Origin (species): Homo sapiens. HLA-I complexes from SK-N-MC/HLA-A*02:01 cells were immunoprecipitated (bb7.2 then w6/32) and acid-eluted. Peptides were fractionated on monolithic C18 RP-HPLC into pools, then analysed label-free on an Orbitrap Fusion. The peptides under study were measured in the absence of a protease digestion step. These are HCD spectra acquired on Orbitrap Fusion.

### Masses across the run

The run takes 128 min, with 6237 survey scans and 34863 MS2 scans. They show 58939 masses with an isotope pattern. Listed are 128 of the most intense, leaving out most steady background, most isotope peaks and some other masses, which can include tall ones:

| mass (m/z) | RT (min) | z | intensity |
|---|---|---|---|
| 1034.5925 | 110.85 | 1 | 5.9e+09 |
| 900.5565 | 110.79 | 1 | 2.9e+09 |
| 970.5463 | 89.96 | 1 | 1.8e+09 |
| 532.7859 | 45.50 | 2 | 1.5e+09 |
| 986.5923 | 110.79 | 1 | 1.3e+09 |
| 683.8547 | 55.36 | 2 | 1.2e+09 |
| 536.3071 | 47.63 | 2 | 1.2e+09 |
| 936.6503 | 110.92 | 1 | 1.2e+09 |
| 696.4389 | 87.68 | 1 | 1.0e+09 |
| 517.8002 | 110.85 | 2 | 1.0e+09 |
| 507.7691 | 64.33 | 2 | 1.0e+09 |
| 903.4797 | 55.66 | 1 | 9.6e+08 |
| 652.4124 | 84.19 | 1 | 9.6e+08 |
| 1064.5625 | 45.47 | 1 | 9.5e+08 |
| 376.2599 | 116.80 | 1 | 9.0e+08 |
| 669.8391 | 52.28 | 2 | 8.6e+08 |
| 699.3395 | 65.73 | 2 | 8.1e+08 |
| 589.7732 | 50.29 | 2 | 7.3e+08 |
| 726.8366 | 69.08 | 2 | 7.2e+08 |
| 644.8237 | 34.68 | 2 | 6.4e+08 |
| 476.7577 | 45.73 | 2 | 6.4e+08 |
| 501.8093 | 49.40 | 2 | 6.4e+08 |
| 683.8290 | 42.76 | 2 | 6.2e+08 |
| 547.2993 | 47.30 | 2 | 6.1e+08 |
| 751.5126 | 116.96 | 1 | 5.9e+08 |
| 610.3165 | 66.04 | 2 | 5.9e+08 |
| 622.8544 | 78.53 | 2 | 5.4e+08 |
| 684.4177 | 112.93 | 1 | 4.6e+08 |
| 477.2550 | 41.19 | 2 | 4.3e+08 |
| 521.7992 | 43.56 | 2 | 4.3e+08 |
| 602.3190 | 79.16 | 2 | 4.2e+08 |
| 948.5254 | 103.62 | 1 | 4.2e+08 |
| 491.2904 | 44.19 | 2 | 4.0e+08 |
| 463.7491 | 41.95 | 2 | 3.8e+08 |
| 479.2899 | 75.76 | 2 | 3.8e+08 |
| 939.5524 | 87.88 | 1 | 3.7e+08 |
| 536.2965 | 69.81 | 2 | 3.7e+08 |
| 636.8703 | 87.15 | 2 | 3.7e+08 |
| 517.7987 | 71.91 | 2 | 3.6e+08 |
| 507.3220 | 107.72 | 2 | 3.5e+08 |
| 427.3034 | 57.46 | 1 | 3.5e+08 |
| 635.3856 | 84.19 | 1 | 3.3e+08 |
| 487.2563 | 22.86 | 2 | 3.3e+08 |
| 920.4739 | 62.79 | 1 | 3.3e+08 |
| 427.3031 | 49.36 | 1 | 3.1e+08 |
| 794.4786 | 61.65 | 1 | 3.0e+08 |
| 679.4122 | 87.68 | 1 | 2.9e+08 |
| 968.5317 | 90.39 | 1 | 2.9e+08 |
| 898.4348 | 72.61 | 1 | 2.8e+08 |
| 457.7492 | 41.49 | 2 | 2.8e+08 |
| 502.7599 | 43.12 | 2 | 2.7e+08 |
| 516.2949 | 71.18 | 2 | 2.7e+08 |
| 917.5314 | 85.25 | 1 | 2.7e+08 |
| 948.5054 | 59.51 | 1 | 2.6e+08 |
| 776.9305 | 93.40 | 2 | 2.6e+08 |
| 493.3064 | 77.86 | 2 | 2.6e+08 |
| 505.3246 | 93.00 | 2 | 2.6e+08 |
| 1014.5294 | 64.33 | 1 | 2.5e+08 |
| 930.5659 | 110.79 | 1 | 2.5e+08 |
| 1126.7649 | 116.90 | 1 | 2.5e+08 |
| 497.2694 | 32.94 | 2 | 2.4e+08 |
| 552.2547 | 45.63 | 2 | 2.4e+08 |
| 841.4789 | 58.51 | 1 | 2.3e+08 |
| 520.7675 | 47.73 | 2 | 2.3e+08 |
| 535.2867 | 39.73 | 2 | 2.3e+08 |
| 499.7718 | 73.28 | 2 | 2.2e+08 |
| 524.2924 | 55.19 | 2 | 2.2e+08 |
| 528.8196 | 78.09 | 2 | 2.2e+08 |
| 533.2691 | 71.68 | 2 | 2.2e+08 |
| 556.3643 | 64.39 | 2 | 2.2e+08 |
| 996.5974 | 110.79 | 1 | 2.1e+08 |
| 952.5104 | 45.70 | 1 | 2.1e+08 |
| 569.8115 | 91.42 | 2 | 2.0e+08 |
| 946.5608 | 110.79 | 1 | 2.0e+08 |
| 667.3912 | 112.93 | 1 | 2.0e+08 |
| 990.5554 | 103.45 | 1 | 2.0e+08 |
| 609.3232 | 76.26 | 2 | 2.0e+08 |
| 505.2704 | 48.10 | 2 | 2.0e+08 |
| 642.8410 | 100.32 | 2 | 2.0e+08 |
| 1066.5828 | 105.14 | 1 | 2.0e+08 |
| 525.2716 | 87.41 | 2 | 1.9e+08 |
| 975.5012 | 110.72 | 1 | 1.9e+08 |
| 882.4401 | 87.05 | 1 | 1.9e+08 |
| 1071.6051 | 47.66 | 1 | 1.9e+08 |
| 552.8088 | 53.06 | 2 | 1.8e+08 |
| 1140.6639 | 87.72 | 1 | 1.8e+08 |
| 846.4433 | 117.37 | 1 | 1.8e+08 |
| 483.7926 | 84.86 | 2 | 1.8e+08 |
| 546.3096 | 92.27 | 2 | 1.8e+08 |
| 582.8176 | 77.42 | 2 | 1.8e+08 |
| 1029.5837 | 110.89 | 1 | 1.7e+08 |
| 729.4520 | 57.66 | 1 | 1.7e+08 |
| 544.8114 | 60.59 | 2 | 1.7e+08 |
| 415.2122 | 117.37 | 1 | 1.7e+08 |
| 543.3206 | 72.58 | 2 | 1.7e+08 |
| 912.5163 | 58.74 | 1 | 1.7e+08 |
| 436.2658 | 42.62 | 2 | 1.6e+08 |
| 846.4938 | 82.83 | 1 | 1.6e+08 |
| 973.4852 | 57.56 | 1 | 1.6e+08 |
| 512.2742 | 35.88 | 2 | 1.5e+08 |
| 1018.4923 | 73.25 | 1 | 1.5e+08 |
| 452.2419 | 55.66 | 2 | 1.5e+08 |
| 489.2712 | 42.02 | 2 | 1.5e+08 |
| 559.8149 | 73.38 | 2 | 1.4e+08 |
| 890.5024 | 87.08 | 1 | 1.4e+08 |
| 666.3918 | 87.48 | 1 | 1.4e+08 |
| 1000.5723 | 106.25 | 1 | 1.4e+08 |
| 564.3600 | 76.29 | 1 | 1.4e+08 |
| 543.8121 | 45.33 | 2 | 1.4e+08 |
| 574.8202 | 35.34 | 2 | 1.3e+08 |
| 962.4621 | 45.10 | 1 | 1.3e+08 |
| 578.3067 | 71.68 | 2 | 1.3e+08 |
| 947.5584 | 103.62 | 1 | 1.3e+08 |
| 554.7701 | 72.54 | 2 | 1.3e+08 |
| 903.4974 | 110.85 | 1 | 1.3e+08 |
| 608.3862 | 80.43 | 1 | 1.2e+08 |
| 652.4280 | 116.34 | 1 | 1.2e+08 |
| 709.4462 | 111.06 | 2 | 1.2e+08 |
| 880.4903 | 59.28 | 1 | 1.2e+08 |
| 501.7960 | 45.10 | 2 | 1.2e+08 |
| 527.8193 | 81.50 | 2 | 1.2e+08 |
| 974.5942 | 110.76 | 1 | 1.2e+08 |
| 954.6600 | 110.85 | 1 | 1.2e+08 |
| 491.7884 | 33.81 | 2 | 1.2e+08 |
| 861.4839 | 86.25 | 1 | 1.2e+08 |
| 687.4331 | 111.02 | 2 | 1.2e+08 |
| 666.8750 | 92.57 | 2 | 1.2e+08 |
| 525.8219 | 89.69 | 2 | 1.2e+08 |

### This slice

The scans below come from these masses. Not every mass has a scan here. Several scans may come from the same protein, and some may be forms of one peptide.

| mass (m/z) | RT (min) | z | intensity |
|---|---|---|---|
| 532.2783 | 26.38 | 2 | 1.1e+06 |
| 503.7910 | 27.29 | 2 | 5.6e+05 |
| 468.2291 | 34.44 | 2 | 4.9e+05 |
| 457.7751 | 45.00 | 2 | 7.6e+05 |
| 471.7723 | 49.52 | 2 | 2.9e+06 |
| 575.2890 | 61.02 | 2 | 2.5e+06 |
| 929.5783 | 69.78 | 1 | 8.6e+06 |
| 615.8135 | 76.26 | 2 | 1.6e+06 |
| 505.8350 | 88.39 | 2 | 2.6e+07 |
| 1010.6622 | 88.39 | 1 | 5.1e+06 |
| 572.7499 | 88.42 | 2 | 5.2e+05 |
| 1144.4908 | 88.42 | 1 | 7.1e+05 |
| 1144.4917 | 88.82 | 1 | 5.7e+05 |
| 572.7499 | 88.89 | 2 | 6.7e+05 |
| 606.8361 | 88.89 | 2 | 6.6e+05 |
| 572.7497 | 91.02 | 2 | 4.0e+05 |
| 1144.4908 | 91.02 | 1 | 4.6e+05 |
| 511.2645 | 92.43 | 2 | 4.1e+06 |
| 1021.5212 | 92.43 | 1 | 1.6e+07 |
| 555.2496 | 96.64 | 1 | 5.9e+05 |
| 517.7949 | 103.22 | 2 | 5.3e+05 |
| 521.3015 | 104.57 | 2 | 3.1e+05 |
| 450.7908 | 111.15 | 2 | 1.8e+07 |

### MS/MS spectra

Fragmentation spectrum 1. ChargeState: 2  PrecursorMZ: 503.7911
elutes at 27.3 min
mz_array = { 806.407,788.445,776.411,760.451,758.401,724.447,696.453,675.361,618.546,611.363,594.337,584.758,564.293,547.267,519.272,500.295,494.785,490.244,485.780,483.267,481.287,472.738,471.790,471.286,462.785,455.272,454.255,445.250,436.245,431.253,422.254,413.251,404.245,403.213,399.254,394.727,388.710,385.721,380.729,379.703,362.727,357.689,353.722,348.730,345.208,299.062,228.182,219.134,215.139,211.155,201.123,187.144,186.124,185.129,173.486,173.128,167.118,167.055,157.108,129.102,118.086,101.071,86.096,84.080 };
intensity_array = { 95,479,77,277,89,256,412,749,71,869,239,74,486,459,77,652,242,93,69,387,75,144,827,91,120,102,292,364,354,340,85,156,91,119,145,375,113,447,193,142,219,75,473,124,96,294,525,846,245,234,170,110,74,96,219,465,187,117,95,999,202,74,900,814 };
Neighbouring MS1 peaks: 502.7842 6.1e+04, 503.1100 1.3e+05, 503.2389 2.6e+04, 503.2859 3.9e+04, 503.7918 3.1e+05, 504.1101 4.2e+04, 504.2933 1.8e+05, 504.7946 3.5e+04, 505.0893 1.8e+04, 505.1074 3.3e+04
Sequence: RVM[+15.9949]SGKLTV
Confidence: very high
Explained peaks: y1 118.086 | y2 219.134 | b3 403.213 | b4 490.244 | b5 547.267 | b6 675.361 | b7 788.445 | b7²⁺ 394.727 | b8²⁺ 445.250 | y2-H2O 201.123 | b5-CH4SO 483.267 | b6-CH4SO 611.363 | b7-CH4SO 724.447 | b7-H2O²⁺ 385.721 | b8-H2O²⁺ 436.245 | a2 228.182 | a5 519.272 | a7 760.451 | precursor-CH4SO²⁺ 471.790 | precursor-H2O²⁺ 494.785 | Imm-K-NH3 84.080 | Imm-L/I 86.096

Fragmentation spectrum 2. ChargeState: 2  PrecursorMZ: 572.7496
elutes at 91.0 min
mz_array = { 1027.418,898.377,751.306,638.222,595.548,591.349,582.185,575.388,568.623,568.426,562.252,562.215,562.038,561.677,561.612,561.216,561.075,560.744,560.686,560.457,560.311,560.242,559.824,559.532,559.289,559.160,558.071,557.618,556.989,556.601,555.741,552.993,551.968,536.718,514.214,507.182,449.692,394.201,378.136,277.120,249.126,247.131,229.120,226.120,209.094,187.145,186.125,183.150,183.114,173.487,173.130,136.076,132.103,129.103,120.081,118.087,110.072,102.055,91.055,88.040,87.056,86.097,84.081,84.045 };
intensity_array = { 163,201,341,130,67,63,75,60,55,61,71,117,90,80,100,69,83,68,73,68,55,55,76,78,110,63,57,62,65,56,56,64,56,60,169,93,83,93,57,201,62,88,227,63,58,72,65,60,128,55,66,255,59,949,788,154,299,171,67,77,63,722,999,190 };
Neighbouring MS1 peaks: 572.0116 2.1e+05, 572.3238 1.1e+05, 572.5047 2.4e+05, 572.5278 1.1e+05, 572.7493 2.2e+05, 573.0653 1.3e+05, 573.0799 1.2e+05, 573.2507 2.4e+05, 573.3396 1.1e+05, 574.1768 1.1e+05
Sequence: TM[+15.9949]EEMIFEV
Confidence: very high
Explained peaks: y1 118.087 | y2 247.131 | y3 394.201 | b3 378.136 | b4 507.182 | b5 638.222 | b6 751.306 | b7 898.377 | b8 1027.418 | y2-H2O 229.120 | Imm-E-H2O 84.045 | Imm-L/I 86.097 | Imm-E 102.055 | Imm-F 120.081

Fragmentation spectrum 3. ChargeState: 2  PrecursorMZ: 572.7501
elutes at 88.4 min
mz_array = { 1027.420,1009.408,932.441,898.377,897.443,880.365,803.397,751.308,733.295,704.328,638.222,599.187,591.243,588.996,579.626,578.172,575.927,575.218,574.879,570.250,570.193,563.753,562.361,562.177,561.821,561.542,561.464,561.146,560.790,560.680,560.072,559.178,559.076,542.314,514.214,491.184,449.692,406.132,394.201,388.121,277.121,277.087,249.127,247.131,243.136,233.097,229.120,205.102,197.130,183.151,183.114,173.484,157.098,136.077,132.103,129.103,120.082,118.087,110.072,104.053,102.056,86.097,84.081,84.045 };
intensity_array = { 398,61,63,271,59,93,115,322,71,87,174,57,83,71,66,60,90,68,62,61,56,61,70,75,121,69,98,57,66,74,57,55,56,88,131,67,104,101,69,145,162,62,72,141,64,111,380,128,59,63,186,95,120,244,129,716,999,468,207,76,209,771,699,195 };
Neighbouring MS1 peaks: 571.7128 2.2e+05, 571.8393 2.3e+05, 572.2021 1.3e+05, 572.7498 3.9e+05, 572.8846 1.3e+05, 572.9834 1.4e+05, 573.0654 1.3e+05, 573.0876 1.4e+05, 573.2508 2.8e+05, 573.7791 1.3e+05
The same precursor as scan 2, but 3 min earlier. A modification may sit on another residue here, which would move the fragments between the two sites. The peaks in common include that scan's b5, b6, b7, b8, y1, y2 and y3.
Sequence: TMEEM[+15.9949]IFEV
Confidence: very high
Explained peaks: y1 118.087 | y2 247.131 | y3 394.201 | b2 233.097 | b4 491.184 | b5 638.222 | b6 751.308 | b7 898.377 | b8 1027.420 | y2-H2O 229.120 | b6-H2O 733.295 | b7-H2O 880.365 | b8-H2O 1009.408 | a2 205.102 | precursor-H2O²⁺ 563.753 | internal FE-CO 249.127 | internal EM[+15.9949] 277.087 | internal FE 277.121 | internal EEM[+15.9949]-H2O 388.121 | internal EEM[+15.9949] 406.132 | Imm-E-H2O 84.045 | Imm-L/I 86.097 | Imm-E 102.056 | Imm-M 104.053 | Imm-F 120.082

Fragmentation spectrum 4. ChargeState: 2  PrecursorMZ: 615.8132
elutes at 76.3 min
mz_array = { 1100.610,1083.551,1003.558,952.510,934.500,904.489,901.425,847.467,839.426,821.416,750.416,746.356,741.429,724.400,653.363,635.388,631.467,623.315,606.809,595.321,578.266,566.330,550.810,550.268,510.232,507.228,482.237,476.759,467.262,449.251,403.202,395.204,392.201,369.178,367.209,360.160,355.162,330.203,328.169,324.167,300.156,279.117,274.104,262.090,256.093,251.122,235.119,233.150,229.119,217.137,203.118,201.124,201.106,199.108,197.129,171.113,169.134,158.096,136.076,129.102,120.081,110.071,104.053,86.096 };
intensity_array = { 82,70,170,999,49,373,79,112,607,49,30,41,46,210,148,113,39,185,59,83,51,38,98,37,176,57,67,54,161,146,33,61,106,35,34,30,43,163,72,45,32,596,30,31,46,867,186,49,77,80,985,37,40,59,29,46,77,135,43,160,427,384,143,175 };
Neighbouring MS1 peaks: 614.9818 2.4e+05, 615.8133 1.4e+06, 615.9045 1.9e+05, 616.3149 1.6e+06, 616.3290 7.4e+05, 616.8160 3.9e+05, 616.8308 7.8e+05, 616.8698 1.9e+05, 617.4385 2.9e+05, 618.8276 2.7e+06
Sequence: FMIDASVHPTL
Confidence: very high
Explained peaks: y2 233.150 | y3 330.203 | y4 467.262 | y5 566.330 | y6 653.363 | y7 724.400 | y8 839.426 | y9 952.510 | y9²⁺ 476.759 | y10 1083.551 | b2 279.117 | b3 392.201 | b4 507.228 | b5 578.266 | b8 901.425 | b10²⁺ 550.268 | y4-H2O 449.251 | y8-H2O 821.416 | y9-H2O 934.500 | b7-H2O 746.356 | a2 251.122 | precursor-H2O²⁺ 606.809 | internal PT-CO 171.113 | internal PT 199.108 | internal ID-CO 201.124 | internal ID 229.119 | internal HP 235.119 | internal DAS-H2O 256.093 | internal DAS 274.104 | internal IDA 300.156 | internal SVH 324.167 | internal MID 360.160 | internal ASVH 395.204 | Imm-L/I 86.096 | Imm-M 104.053 | Imm-H 110.071 | Imm-F 120.081
Likely co-fragmented peptide: MPVGPDAILRY (2+, m/z 616.33): b3 328.169 | y5 635.388 | y6 750.416 | y7 847.467 | y8 904.489 | y9 1003.558 | y10 1100.610

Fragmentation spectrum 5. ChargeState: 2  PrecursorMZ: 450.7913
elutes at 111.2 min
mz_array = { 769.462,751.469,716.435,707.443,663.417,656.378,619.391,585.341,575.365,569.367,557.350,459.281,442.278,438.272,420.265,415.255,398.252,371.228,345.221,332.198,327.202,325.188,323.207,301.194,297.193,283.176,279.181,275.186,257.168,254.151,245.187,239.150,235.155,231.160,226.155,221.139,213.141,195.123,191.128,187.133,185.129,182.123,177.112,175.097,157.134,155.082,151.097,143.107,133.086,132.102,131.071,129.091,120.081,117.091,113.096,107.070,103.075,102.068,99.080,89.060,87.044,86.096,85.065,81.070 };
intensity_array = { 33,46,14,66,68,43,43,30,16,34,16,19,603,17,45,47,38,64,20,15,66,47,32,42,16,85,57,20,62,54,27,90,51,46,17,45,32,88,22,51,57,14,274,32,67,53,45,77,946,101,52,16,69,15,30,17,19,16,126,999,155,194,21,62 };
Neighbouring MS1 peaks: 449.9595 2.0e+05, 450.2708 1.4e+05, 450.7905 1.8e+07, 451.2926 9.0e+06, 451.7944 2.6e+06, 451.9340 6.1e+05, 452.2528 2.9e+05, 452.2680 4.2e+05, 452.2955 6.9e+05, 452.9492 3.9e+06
Sequence: none found

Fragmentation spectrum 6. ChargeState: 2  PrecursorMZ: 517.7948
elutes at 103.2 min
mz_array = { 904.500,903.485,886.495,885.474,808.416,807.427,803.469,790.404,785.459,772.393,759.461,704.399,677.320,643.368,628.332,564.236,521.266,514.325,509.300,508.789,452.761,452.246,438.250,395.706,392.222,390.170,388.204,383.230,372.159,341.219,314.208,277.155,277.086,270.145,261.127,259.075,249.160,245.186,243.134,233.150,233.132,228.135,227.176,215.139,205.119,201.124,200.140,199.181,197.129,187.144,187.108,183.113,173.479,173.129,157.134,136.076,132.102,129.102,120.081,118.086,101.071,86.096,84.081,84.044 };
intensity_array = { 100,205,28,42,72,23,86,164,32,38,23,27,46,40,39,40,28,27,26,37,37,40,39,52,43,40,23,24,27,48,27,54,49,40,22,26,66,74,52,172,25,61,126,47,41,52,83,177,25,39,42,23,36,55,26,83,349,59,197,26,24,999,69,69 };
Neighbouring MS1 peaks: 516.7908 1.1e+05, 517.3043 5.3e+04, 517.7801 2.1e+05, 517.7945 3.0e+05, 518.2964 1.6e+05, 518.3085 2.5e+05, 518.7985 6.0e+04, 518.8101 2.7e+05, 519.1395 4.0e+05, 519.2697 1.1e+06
Sequence: LLSSLEM[+15.9949]IL
Confidence: very high
Explained peaks: y1 132.102 | y2 245.186 | y3 392.222 | y4 521.266 | y7 808.416 | b2 227.176 | b3 314.208 | b5 514.325 | b6 643.368 | b7 790.404 | b8 903.485 | b4-H2O 383.230 | b7-H2O 772.393 | b8-H2O 885.474 | a2 199.181 | precursor-H2O²⁺ 508.789 | internal LS-CO 173.129 | internal LS-H2O 183.113 | internal LS 201.124 | internal LE-CO 215.139 | internal M[+15.9949]I-CO 233.132 | internal LE 243.134 | internal EM[+15.9949]-H2O 259.075 | internal M[+15.9949]I 261.127 | internal EM[+15.9949] 277.086 | internal LEM[+15.9949]-H2O 372.159 | internal LEM[+15.9949] 390.170 | Imm-E-H2O 84.044 | Imm-L/I 86.096

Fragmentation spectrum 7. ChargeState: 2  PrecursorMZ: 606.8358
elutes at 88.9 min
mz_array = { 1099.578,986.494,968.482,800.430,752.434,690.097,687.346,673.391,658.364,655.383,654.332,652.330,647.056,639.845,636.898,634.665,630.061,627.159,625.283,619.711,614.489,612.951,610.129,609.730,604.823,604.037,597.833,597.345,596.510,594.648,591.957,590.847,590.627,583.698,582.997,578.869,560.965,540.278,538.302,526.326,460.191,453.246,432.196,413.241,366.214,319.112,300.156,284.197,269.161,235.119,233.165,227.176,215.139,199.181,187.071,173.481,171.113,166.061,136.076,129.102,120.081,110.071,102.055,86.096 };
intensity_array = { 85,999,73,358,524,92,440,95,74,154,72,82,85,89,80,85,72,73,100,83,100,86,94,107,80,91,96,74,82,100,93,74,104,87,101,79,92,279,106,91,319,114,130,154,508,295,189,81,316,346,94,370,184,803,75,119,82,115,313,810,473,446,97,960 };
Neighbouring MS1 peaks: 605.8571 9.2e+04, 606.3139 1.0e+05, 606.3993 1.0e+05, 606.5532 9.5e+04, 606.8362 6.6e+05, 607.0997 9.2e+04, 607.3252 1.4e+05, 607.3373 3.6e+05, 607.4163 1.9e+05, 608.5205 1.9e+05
Sequence: LLGELFSSPHL
Confidence: very high
Explained peaks: y2 269.161 | y3 366.214 | y4 453.246 | y5 540.278 | y6 687.346 | y7 800.430 | y9 986.494 | y10 1099.578 | b2 227.176 | b3 284.197 | b4 413.241 | b5 526.326 | b6 673.391 | y9-H2O 968.482 | b6-H2O 655.383 | a2 199.181 | precursor-H2O²⁺ 597.833 | internal LG 171.113 | internal GE 187.071 | internal PH 235.119 | internal LGE 300.156 | Imm-L/I 86.096 | Imm-E 102.055 | Imm-H 110.071 | Imm-F 120.081

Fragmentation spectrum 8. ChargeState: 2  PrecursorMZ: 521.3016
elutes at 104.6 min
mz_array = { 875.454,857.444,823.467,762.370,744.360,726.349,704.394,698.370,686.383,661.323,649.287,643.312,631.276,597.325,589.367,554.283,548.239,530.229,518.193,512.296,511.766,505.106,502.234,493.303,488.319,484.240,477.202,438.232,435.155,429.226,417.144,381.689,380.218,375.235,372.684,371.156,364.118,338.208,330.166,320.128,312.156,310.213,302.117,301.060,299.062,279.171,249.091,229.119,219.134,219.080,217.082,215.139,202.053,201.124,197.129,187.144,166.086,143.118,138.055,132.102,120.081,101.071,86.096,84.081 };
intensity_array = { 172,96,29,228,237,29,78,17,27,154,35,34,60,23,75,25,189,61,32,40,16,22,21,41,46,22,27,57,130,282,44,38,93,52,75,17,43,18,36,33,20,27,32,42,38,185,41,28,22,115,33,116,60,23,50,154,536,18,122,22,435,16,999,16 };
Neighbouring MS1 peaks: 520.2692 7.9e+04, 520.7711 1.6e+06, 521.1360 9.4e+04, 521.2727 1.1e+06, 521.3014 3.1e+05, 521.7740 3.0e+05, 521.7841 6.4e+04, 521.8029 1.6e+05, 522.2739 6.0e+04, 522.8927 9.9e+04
Sequence: [-17.0265]-QLLDTIRSL
Confidence: very high
Explained peaks: y1 132.102 | y2 219.134 | y3 375.235 | y4 488.319 | y5 589.367 | y6 704.394 | b3 338.208 | b5 554.283 | b7 823.467 | y2-H2O 201.124 | y6-H2O 686.383 | a2 197.129 | a3 310.213 | precursor-H2O²⁺ 512.296 | internal LDT-H2O 312.156 | internal LDT 330.166 | Imm-L/I 86.096 | Imm-Q 101.071

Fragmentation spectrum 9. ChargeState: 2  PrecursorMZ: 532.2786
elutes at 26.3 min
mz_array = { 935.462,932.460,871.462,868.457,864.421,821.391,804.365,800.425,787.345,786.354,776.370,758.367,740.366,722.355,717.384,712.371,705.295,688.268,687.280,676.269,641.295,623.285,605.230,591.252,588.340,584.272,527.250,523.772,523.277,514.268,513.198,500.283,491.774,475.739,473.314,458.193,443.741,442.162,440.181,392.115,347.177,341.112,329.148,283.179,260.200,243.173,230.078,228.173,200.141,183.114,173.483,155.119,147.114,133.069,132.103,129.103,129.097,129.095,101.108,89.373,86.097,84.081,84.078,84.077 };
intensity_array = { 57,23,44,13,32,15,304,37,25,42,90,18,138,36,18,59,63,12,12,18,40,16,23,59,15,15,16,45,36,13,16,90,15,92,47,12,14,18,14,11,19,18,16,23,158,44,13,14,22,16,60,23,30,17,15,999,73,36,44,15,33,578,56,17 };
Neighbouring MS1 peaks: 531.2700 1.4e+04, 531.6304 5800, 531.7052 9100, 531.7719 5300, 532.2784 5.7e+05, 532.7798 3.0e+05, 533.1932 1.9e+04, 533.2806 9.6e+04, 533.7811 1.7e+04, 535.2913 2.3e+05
Sequence: KAM[+15.9949]EDGGVKL
Confidence: very high
Explained peaks: y1 132.103 | y2 260.200 | y5 473.314 | y6 588.340 | y7 717.384 | y8 864.421 | y9 935.462 | b2 200.141 | b3 347.177 | b5 591.252 | b7 705.295 | b8 804.365 | b9 932.460 | y2-NH3 243.173 | y8-CH4SO 800.425 | y9-CH4SO 871.462 | b2-NH3 183.114 | b3-CH4SO 283.179 | b5-CH4SO 527.250 | b6-CH4SO 584.272 | b7-CH4SO 641.295 | b7-H2O 687.280 | b7-NH3 688.268 | b8-CH4SO 740.366 | b8-H2O 786.354 | b8-NH3 787.345 | b9-CH4SO 868.457 | a1 101.108 | a8 776.370 | precursor-CH4SO²⁺ 500.283 | precursor-H2O²⁺ 523.277 | precursor-NH3²⁺ 523.772 | internal DGG 230.078 | internal DGGV 329.148 | internal M[+15.9949]ED 392.115 | Imm-K-NH3 84.081 | Imm-L/I 86.097

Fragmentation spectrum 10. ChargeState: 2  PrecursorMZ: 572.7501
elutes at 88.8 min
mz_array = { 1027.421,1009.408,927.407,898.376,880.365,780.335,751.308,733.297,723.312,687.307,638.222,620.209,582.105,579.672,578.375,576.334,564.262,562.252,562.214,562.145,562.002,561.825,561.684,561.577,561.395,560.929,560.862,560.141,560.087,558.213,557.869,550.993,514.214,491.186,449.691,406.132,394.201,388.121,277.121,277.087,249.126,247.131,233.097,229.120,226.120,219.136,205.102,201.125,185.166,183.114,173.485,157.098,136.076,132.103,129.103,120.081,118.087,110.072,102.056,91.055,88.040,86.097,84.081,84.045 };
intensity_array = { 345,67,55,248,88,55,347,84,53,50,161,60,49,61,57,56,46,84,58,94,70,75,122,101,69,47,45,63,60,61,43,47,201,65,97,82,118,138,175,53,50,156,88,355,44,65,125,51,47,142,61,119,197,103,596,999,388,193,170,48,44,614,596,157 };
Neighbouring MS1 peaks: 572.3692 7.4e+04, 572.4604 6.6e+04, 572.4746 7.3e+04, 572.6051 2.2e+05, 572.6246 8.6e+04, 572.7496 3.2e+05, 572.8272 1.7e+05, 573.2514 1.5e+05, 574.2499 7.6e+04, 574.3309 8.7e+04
Same precursor as scan 3 and at about the same time. Recurring here: scan 3's b4, b5, b6, b7, b8, y1, y2 and y3.
Sequence: TMEEM[+15.9949]IFEV
Confidence: very high
Explained peaks: y1 118.087 | y2 247.131 | y3 394.201 | b2 233.097 | b4 491.186 | b5 638.222 | b6 751.308 | b7 898.376 | b8 1027.421 | y2-H2O 229.120 | b5-H2O 620.209 | b6-CH4SO 687.307 | b6-H2O 733.297 | b7-H2O 880.365 | b8-H2O 1009.408 | a2 205.102 | a6 723.312 | internal FE-CO 249.126 | internal EM[+15.9949] 277.087 | internal FE 277.121 | internal EEM[+15.9949]-H2O 388.121 | internal EEM[+15.9949] 406.132 | Imm-E-H2O 84.045 | Imm-L/I 86.097 | Imm-E 102.056 | Imm-F 120.081

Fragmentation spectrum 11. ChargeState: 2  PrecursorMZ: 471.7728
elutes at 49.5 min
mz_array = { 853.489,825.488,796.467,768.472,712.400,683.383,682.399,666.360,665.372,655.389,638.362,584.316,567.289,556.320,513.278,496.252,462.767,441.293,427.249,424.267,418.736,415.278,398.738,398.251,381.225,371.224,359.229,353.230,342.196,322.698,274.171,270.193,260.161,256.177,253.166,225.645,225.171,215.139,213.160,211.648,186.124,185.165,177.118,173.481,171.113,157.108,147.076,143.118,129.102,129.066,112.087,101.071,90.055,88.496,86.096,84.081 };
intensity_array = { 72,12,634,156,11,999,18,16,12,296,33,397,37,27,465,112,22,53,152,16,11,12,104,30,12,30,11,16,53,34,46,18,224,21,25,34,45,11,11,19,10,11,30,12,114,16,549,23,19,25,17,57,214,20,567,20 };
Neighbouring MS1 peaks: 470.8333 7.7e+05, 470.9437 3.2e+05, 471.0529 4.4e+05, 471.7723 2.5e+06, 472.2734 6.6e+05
Sequence: RLQDAVLGA
Confidence: very high
Explained peaks: y1 90.055 | y2 147.076 | y3 260.161 | y4 359.229 | b2 270.193 | b3 398.251 | b4 513.278 | b5 584.316 | b6 683.383 | b6²⁺ 342.196 | b7 796.467 | b7²⁺ 398.738 | b8 853.489 | b8²⁺ 427.249 | y2-H2O 129.066 | b2-NH3 253.166 | b3-NH3 381.225 | b4-NH3 496.252 | b5-NH3 567.289 | b6-H2O 665.372 | b6-NH3 666.360 | b8-NH3²⁺ 418.736 | a5 556.320 | a6 655.389 | a7 768.472 | precursor-H2O²⁺ 462.767 | internal AV-CO 143.118 | internal AV 171.113 | internal VL-CO 185.165 | internal VL 213.160 | Imm-L/I 86.096 | Imm-Q 101.071 | Imm-R-NH3 112.087

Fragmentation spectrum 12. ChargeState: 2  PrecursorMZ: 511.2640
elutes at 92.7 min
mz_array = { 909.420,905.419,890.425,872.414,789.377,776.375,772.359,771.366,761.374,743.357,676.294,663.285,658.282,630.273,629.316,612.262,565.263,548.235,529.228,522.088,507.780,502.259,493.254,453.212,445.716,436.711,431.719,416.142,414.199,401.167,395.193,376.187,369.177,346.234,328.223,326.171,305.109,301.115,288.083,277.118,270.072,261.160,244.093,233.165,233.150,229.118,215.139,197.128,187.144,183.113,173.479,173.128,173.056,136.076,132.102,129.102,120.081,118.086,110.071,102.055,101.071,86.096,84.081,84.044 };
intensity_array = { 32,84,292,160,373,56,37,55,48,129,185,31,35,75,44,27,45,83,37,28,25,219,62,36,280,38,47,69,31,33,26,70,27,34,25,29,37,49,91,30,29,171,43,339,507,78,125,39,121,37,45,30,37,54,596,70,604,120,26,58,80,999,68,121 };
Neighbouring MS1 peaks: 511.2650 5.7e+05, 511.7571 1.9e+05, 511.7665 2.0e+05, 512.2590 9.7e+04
Sequence: FLDGDQLTL
Confidence: high
Not ruled out: FLDGNELTL - very low
Different peptides fit this precursor.
Explained peaks (best match): y1 132.102 | y2 233.150 | y3 346.234 | y7 761.374 | b2 261.160 | b3 376.187 | b5 548.235 | b6 676.294 | b7 789.377 | b8 890.425 | y2-H2O 215.139 | y3-H2O 328.223 | y6-NH3 629.316 | y7-H2O 743.357 | b6-H2O 658.282 | b7-H2O 771.366 | b7-NH3 772.359 | b8-H2O 872.414 | a2 233.165 | precursor-H2O²⁺ 502.259 | internal DG 173.056 | internal LD 229.118 | internal DQ 244.093 | internal DGD 288.083 | internal GDQ 301.115 | internal LDGD 401.167 | internal GDQL 414.199 | internal DGDQ 416.142 | Imm-Q-NH3 84.044 | Imm-L/I 86.096 | Imm-Q 101.071 | Imm-F 120.081

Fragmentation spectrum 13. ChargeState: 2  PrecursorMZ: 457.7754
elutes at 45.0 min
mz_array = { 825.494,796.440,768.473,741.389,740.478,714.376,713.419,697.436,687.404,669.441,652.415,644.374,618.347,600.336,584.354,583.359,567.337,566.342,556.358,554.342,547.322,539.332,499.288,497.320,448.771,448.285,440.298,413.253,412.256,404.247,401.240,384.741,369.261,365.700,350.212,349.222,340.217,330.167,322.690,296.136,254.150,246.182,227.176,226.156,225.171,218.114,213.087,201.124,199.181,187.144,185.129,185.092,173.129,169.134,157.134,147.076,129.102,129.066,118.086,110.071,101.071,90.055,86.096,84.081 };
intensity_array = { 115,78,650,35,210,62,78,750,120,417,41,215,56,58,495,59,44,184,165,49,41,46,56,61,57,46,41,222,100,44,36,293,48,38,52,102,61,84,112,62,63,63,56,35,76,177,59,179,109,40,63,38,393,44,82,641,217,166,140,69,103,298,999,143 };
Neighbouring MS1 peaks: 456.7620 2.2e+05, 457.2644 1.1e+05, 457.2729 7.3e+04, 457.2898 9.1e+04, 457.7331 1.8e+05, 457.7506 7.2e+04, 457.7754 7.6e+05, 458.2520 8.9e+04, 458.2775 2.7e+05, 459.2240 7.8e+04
Sequence: RLVAGSLAGA
Confidence: very high
Explained peaks: y1 90.055 | y2 147.076 | y3 218.114 | b3 369.261 | b4 440.298 | b5 497.320 | b6 584.354 | b7 697.436 | b7²⁺ 349.222 | b8 768.473 | b8²⁺ 384.741 | b9 825.494 | b9²⁺ 413.253 | y2-H2O 129.066 | b6-H2O 566.342 | b7-H2O²⁺ 340.217 | b9-H2O²⁺ 404.247 | a6 556.358 | a7 669.441 | a8 740.478 | precursor-H2O²⁺ 448.771 | internal LA-CO 157.134 | internal SL-CO 173.129 | internal LA 185.129 | internal SL 201.124 | Imm-L/I 86.096

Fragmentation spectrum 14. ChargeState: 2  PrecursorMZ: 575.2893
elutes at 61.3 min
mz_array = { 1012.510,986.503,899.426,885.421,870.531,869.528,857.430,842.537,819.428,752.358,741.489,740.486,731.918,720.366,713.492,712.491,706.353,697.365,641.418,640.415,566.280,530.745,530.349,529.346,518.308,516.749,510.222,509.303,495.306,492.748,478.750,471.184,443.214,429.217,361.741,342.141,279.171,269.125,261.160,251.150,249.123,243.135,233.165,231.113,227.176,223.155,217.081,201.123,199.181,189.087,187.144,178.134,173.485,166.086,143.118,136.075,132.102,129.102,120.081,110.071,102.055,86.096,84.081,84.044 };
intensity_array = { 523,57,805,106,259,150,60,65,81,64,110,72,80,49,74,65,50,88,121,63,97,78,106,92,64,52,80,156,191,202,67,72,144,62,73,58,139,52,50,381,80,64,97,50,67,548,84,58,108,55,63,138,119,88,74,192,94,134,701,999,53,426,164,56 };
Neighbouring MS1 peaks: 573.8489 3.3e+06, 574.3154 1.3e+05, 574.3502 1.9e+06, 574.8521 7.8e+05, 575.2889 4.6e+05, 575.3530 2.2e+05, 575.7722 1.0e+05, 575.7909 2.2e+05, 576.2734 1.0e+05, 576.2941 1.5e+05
Sequence: HLSDREFVF
Confidence: very high
Explained peaks: y1 166.086 | y5 697.365 | y7 899.426 | y8 1012.510 | b2 251.150 | b7 885.421 | b7²⁺ 443.214 | b8²⁺ 492.748 | a2 223.155 | a7 857.430 | precursor-H2O²⁺ 566.280 | internal LS 201.123 | Imm-E-H2O 84.044 | Imm-L/I 86.096 | Imm-E 102.055 | Imm-H 110.071 | Imm-F 120.081

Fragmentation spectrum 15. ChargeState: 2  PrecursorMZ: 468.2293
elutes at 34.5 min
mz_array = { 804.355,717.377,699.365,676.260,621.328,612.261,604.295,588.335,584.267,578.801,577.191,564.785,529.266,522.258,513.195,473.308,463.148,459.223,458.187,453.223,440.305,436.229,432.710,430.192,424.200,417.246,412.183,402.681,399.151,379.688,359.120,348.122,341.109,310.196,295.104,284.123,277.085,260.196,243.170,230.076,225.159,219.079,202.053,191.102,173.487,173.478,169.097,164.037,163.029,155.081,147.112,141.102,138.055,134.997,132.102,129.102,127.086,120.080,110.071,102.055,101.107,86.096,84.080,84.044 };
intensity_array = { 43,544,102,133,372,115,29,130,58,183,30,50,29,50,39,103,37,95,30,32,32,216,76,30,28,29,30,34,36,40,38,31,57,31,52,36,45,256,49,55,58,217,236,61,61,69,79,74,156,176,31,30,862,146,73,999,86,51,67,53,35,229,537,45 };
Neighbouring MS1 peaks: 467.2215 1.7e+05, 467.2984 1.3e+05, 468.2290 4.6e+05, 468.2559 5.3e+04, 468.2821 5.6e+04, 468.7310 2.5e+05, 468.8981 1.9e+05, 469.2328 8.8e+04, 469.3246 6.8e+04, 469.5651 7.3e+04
Against scan 9, this peptide measures about 128.10 Da lighter. Recurring here: that scan's y1, y2, y5, y6 and y7. Shifted by that mass: that scan's b3 to 219.079 (b2 here), b5 to 463.148 (b4 here), b7 to 577.191 (b6 here), b8 to 676.260 (b7 here), b9 to 804.355 (b8 here).
Sequence: AM[+15.9949]EDGGVKL
Confidence: very high
Explained peaks: y1 132.102 | y2 260.196 | y5 473.308 | y6 588.335 | y7 717.377 | y8²⁺ 432.710 | b2 219.079 | b3 348.122 | b4 463.148 | b6 577.191 | b7 676.260 | b8 804.355 | b8²⁺ 402.681 | y2-NH3 243.170 | y7-H2O 699.365 | y8-NH3²⁺ 424.200 | b2-CH4SO 155.081 | b3-CH4SO 284.123 | b4-CH4SO 399.151 | b6-CH4SO 513.195 | b7-CH4SO 612.261 | precursor-CH4SO²⁺ 436.229 | precursor-H2O²⁺ 459.223 | internal DGG 230.076 | internal EDGG 359.120 | Imm-E-H2O 84.044 | Imm-K-NH3 84.080 | Imm-L/I 86.096 | Imm-K 101.107 | Imm-E 102.055

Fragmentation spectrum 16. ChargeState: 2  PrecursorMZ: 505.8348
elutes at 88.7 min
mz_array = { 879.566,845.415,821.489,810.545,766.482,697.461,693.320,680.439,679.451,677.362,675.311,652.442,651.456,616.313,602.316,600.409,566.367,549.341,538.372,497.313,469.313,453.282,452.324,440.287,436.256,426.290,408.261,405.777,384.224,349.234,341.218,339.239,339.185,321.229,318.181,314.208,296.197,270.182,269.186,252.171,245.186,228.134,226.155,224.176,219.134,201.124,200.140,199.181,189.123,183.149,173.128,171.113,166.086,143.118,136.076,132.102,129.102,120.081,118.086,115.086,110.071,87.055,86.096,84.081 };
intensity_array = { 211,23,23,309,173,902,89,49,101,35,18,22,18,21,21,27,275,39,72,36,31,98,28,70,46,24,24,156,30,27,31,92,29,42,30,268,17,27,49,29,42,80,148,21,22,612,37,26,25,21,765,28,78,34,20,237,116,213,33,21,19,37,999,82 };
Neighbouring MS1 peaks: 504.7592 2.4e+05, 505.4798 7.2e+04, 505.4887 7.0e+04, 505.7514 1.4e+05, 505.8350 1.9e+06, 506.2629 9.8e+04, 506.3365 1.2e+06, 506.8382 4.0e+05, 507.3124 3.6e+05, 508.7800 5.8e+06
Sequence: SLLPKLNII
Confidence: very high
Explained peaks: y1 132.102 | y2 245.186 | y5 600.409 | y6 697.461 | y6²⁺ 349.234 | y7 810.545 | y7²⁺ 405.777 | b2 201.124 | b3 314.208 | b5²⁺ 270.182 | b6 652.442 | b7 766.482 | b8 879.566 | b8²⁺ 440.287 | y3-H2O 341.218 | y6-NH3 680.439 | b3-H2O 296.197 | a2 173.128 | internal LN-CO 200.140 | internal PK 226.155 | internal LN 228.134 | internal LPK 339.239 | internal LLPK 452.324 | internal PKLN 453.282 | internal KLNI 469.313 | internal PKLNI 566.367 | Imm-K-NH3 84.081 | Imm-L/I 86.096 | Imm-N 87.055

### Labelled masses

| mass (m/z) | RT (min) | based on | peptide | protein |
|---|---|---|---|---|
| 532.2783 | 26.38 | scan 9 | KAM[+15.9949]EDGGVKL | CCZ1 |
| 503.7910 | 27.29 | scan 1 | RVM[+15.9949]SGKLTV | KIF11 |
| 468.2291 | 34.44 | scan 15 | AM[+15.9949]EDGGVKL | CCZ1 |
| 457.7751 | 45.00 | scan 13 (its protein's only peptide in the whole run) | RLVAGSLAGA | SLC25A25 (rests on one peptide) |
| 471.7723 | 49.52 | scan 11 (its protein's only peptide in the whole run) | RLQDAVLGA | PDCD2L (rests on one peptide) |
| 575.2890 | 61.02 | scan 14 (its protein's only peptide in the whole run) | HLSDREFVF | ALKBH3 (rests on one peptide) |
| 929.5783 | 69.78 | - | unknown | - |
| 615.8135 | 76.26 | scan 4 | FMIDASVHPTL | CCZ1 |
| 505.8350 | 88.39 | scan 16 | SLLPKLNII | CLIC2 |
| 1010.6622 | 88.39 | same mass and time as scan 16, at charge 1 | SLLPKLNII | CLIC2 |
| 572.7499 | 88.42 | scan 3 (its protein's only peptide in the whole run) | TMEEM[+15.9949]IFEV | EYA3 (rests on one peptide) |
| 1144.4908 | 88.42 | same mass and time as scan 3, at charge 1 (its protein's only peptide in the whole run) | TMEEM[+15.9949]IFEV | EYA3 (rests on one peptide) |
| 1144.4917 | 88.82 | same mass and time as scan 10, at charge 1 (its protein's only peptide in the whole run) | TMEEM[+15.9949]IFEV | EYA3 (rests on one peptide) |
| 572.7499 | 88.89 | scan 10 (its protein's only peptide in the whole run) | TMEEM[+15.9949]IFEV | EYA3 (rests on one peptide) |
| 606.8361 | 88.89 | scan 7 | LLGELFSSPHL | HAUS7 |
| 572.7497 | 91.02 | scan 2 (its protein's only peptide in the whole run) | TM[+15.9949]EEMIFEV | EYA3 (rests on one peptide) |
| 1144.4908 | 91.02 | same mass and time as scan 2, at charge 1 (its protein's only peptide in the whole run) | TM[+15.9949]EEMIFEV | EYA3 (rests on one peptide) |
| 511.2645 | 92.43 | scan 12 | FLDGDQLTL | CLIC2 |
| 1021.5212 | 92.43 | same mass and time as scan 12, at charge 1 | FLDGDQLTL | CLIC2 |
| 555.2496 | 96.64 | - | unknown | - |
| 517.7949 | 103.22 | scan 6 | LLSSLEM[+15.9949]IL | KIF11 |
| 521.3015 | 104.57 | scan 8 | [-17.0265]-QLLDTIRSL | HAUS7 |
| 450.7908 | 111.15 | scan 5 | unknown | - |

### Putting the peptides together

- Scans 1 and 6: 2 peptides of Kinesin-like protein KIF11 (KIF11, P52732). These scans cover residues 406-414 and 632-640 of its 1056 residues.
- Scans 4, 9 and 15: 3 peptides of Vacuolar fusion protein CCZ1 homolog (CCZ1, P86791). These scans cover residues 154-163 and 326-336 of its 482 residues.
- Scans 7 and 8: 2 peptides of HAUS augmin-like complex subunit 7 (HAUS7, Q99871). These scans cover residues 132-140 and 164-174 of its 358 residues.
- Scans 12 and 16: 2 peptides of Chloride intracellular channel protein 2 (CLIC2, O15247). These scans cover residues 173-181 and 185-193 of its 247 residues.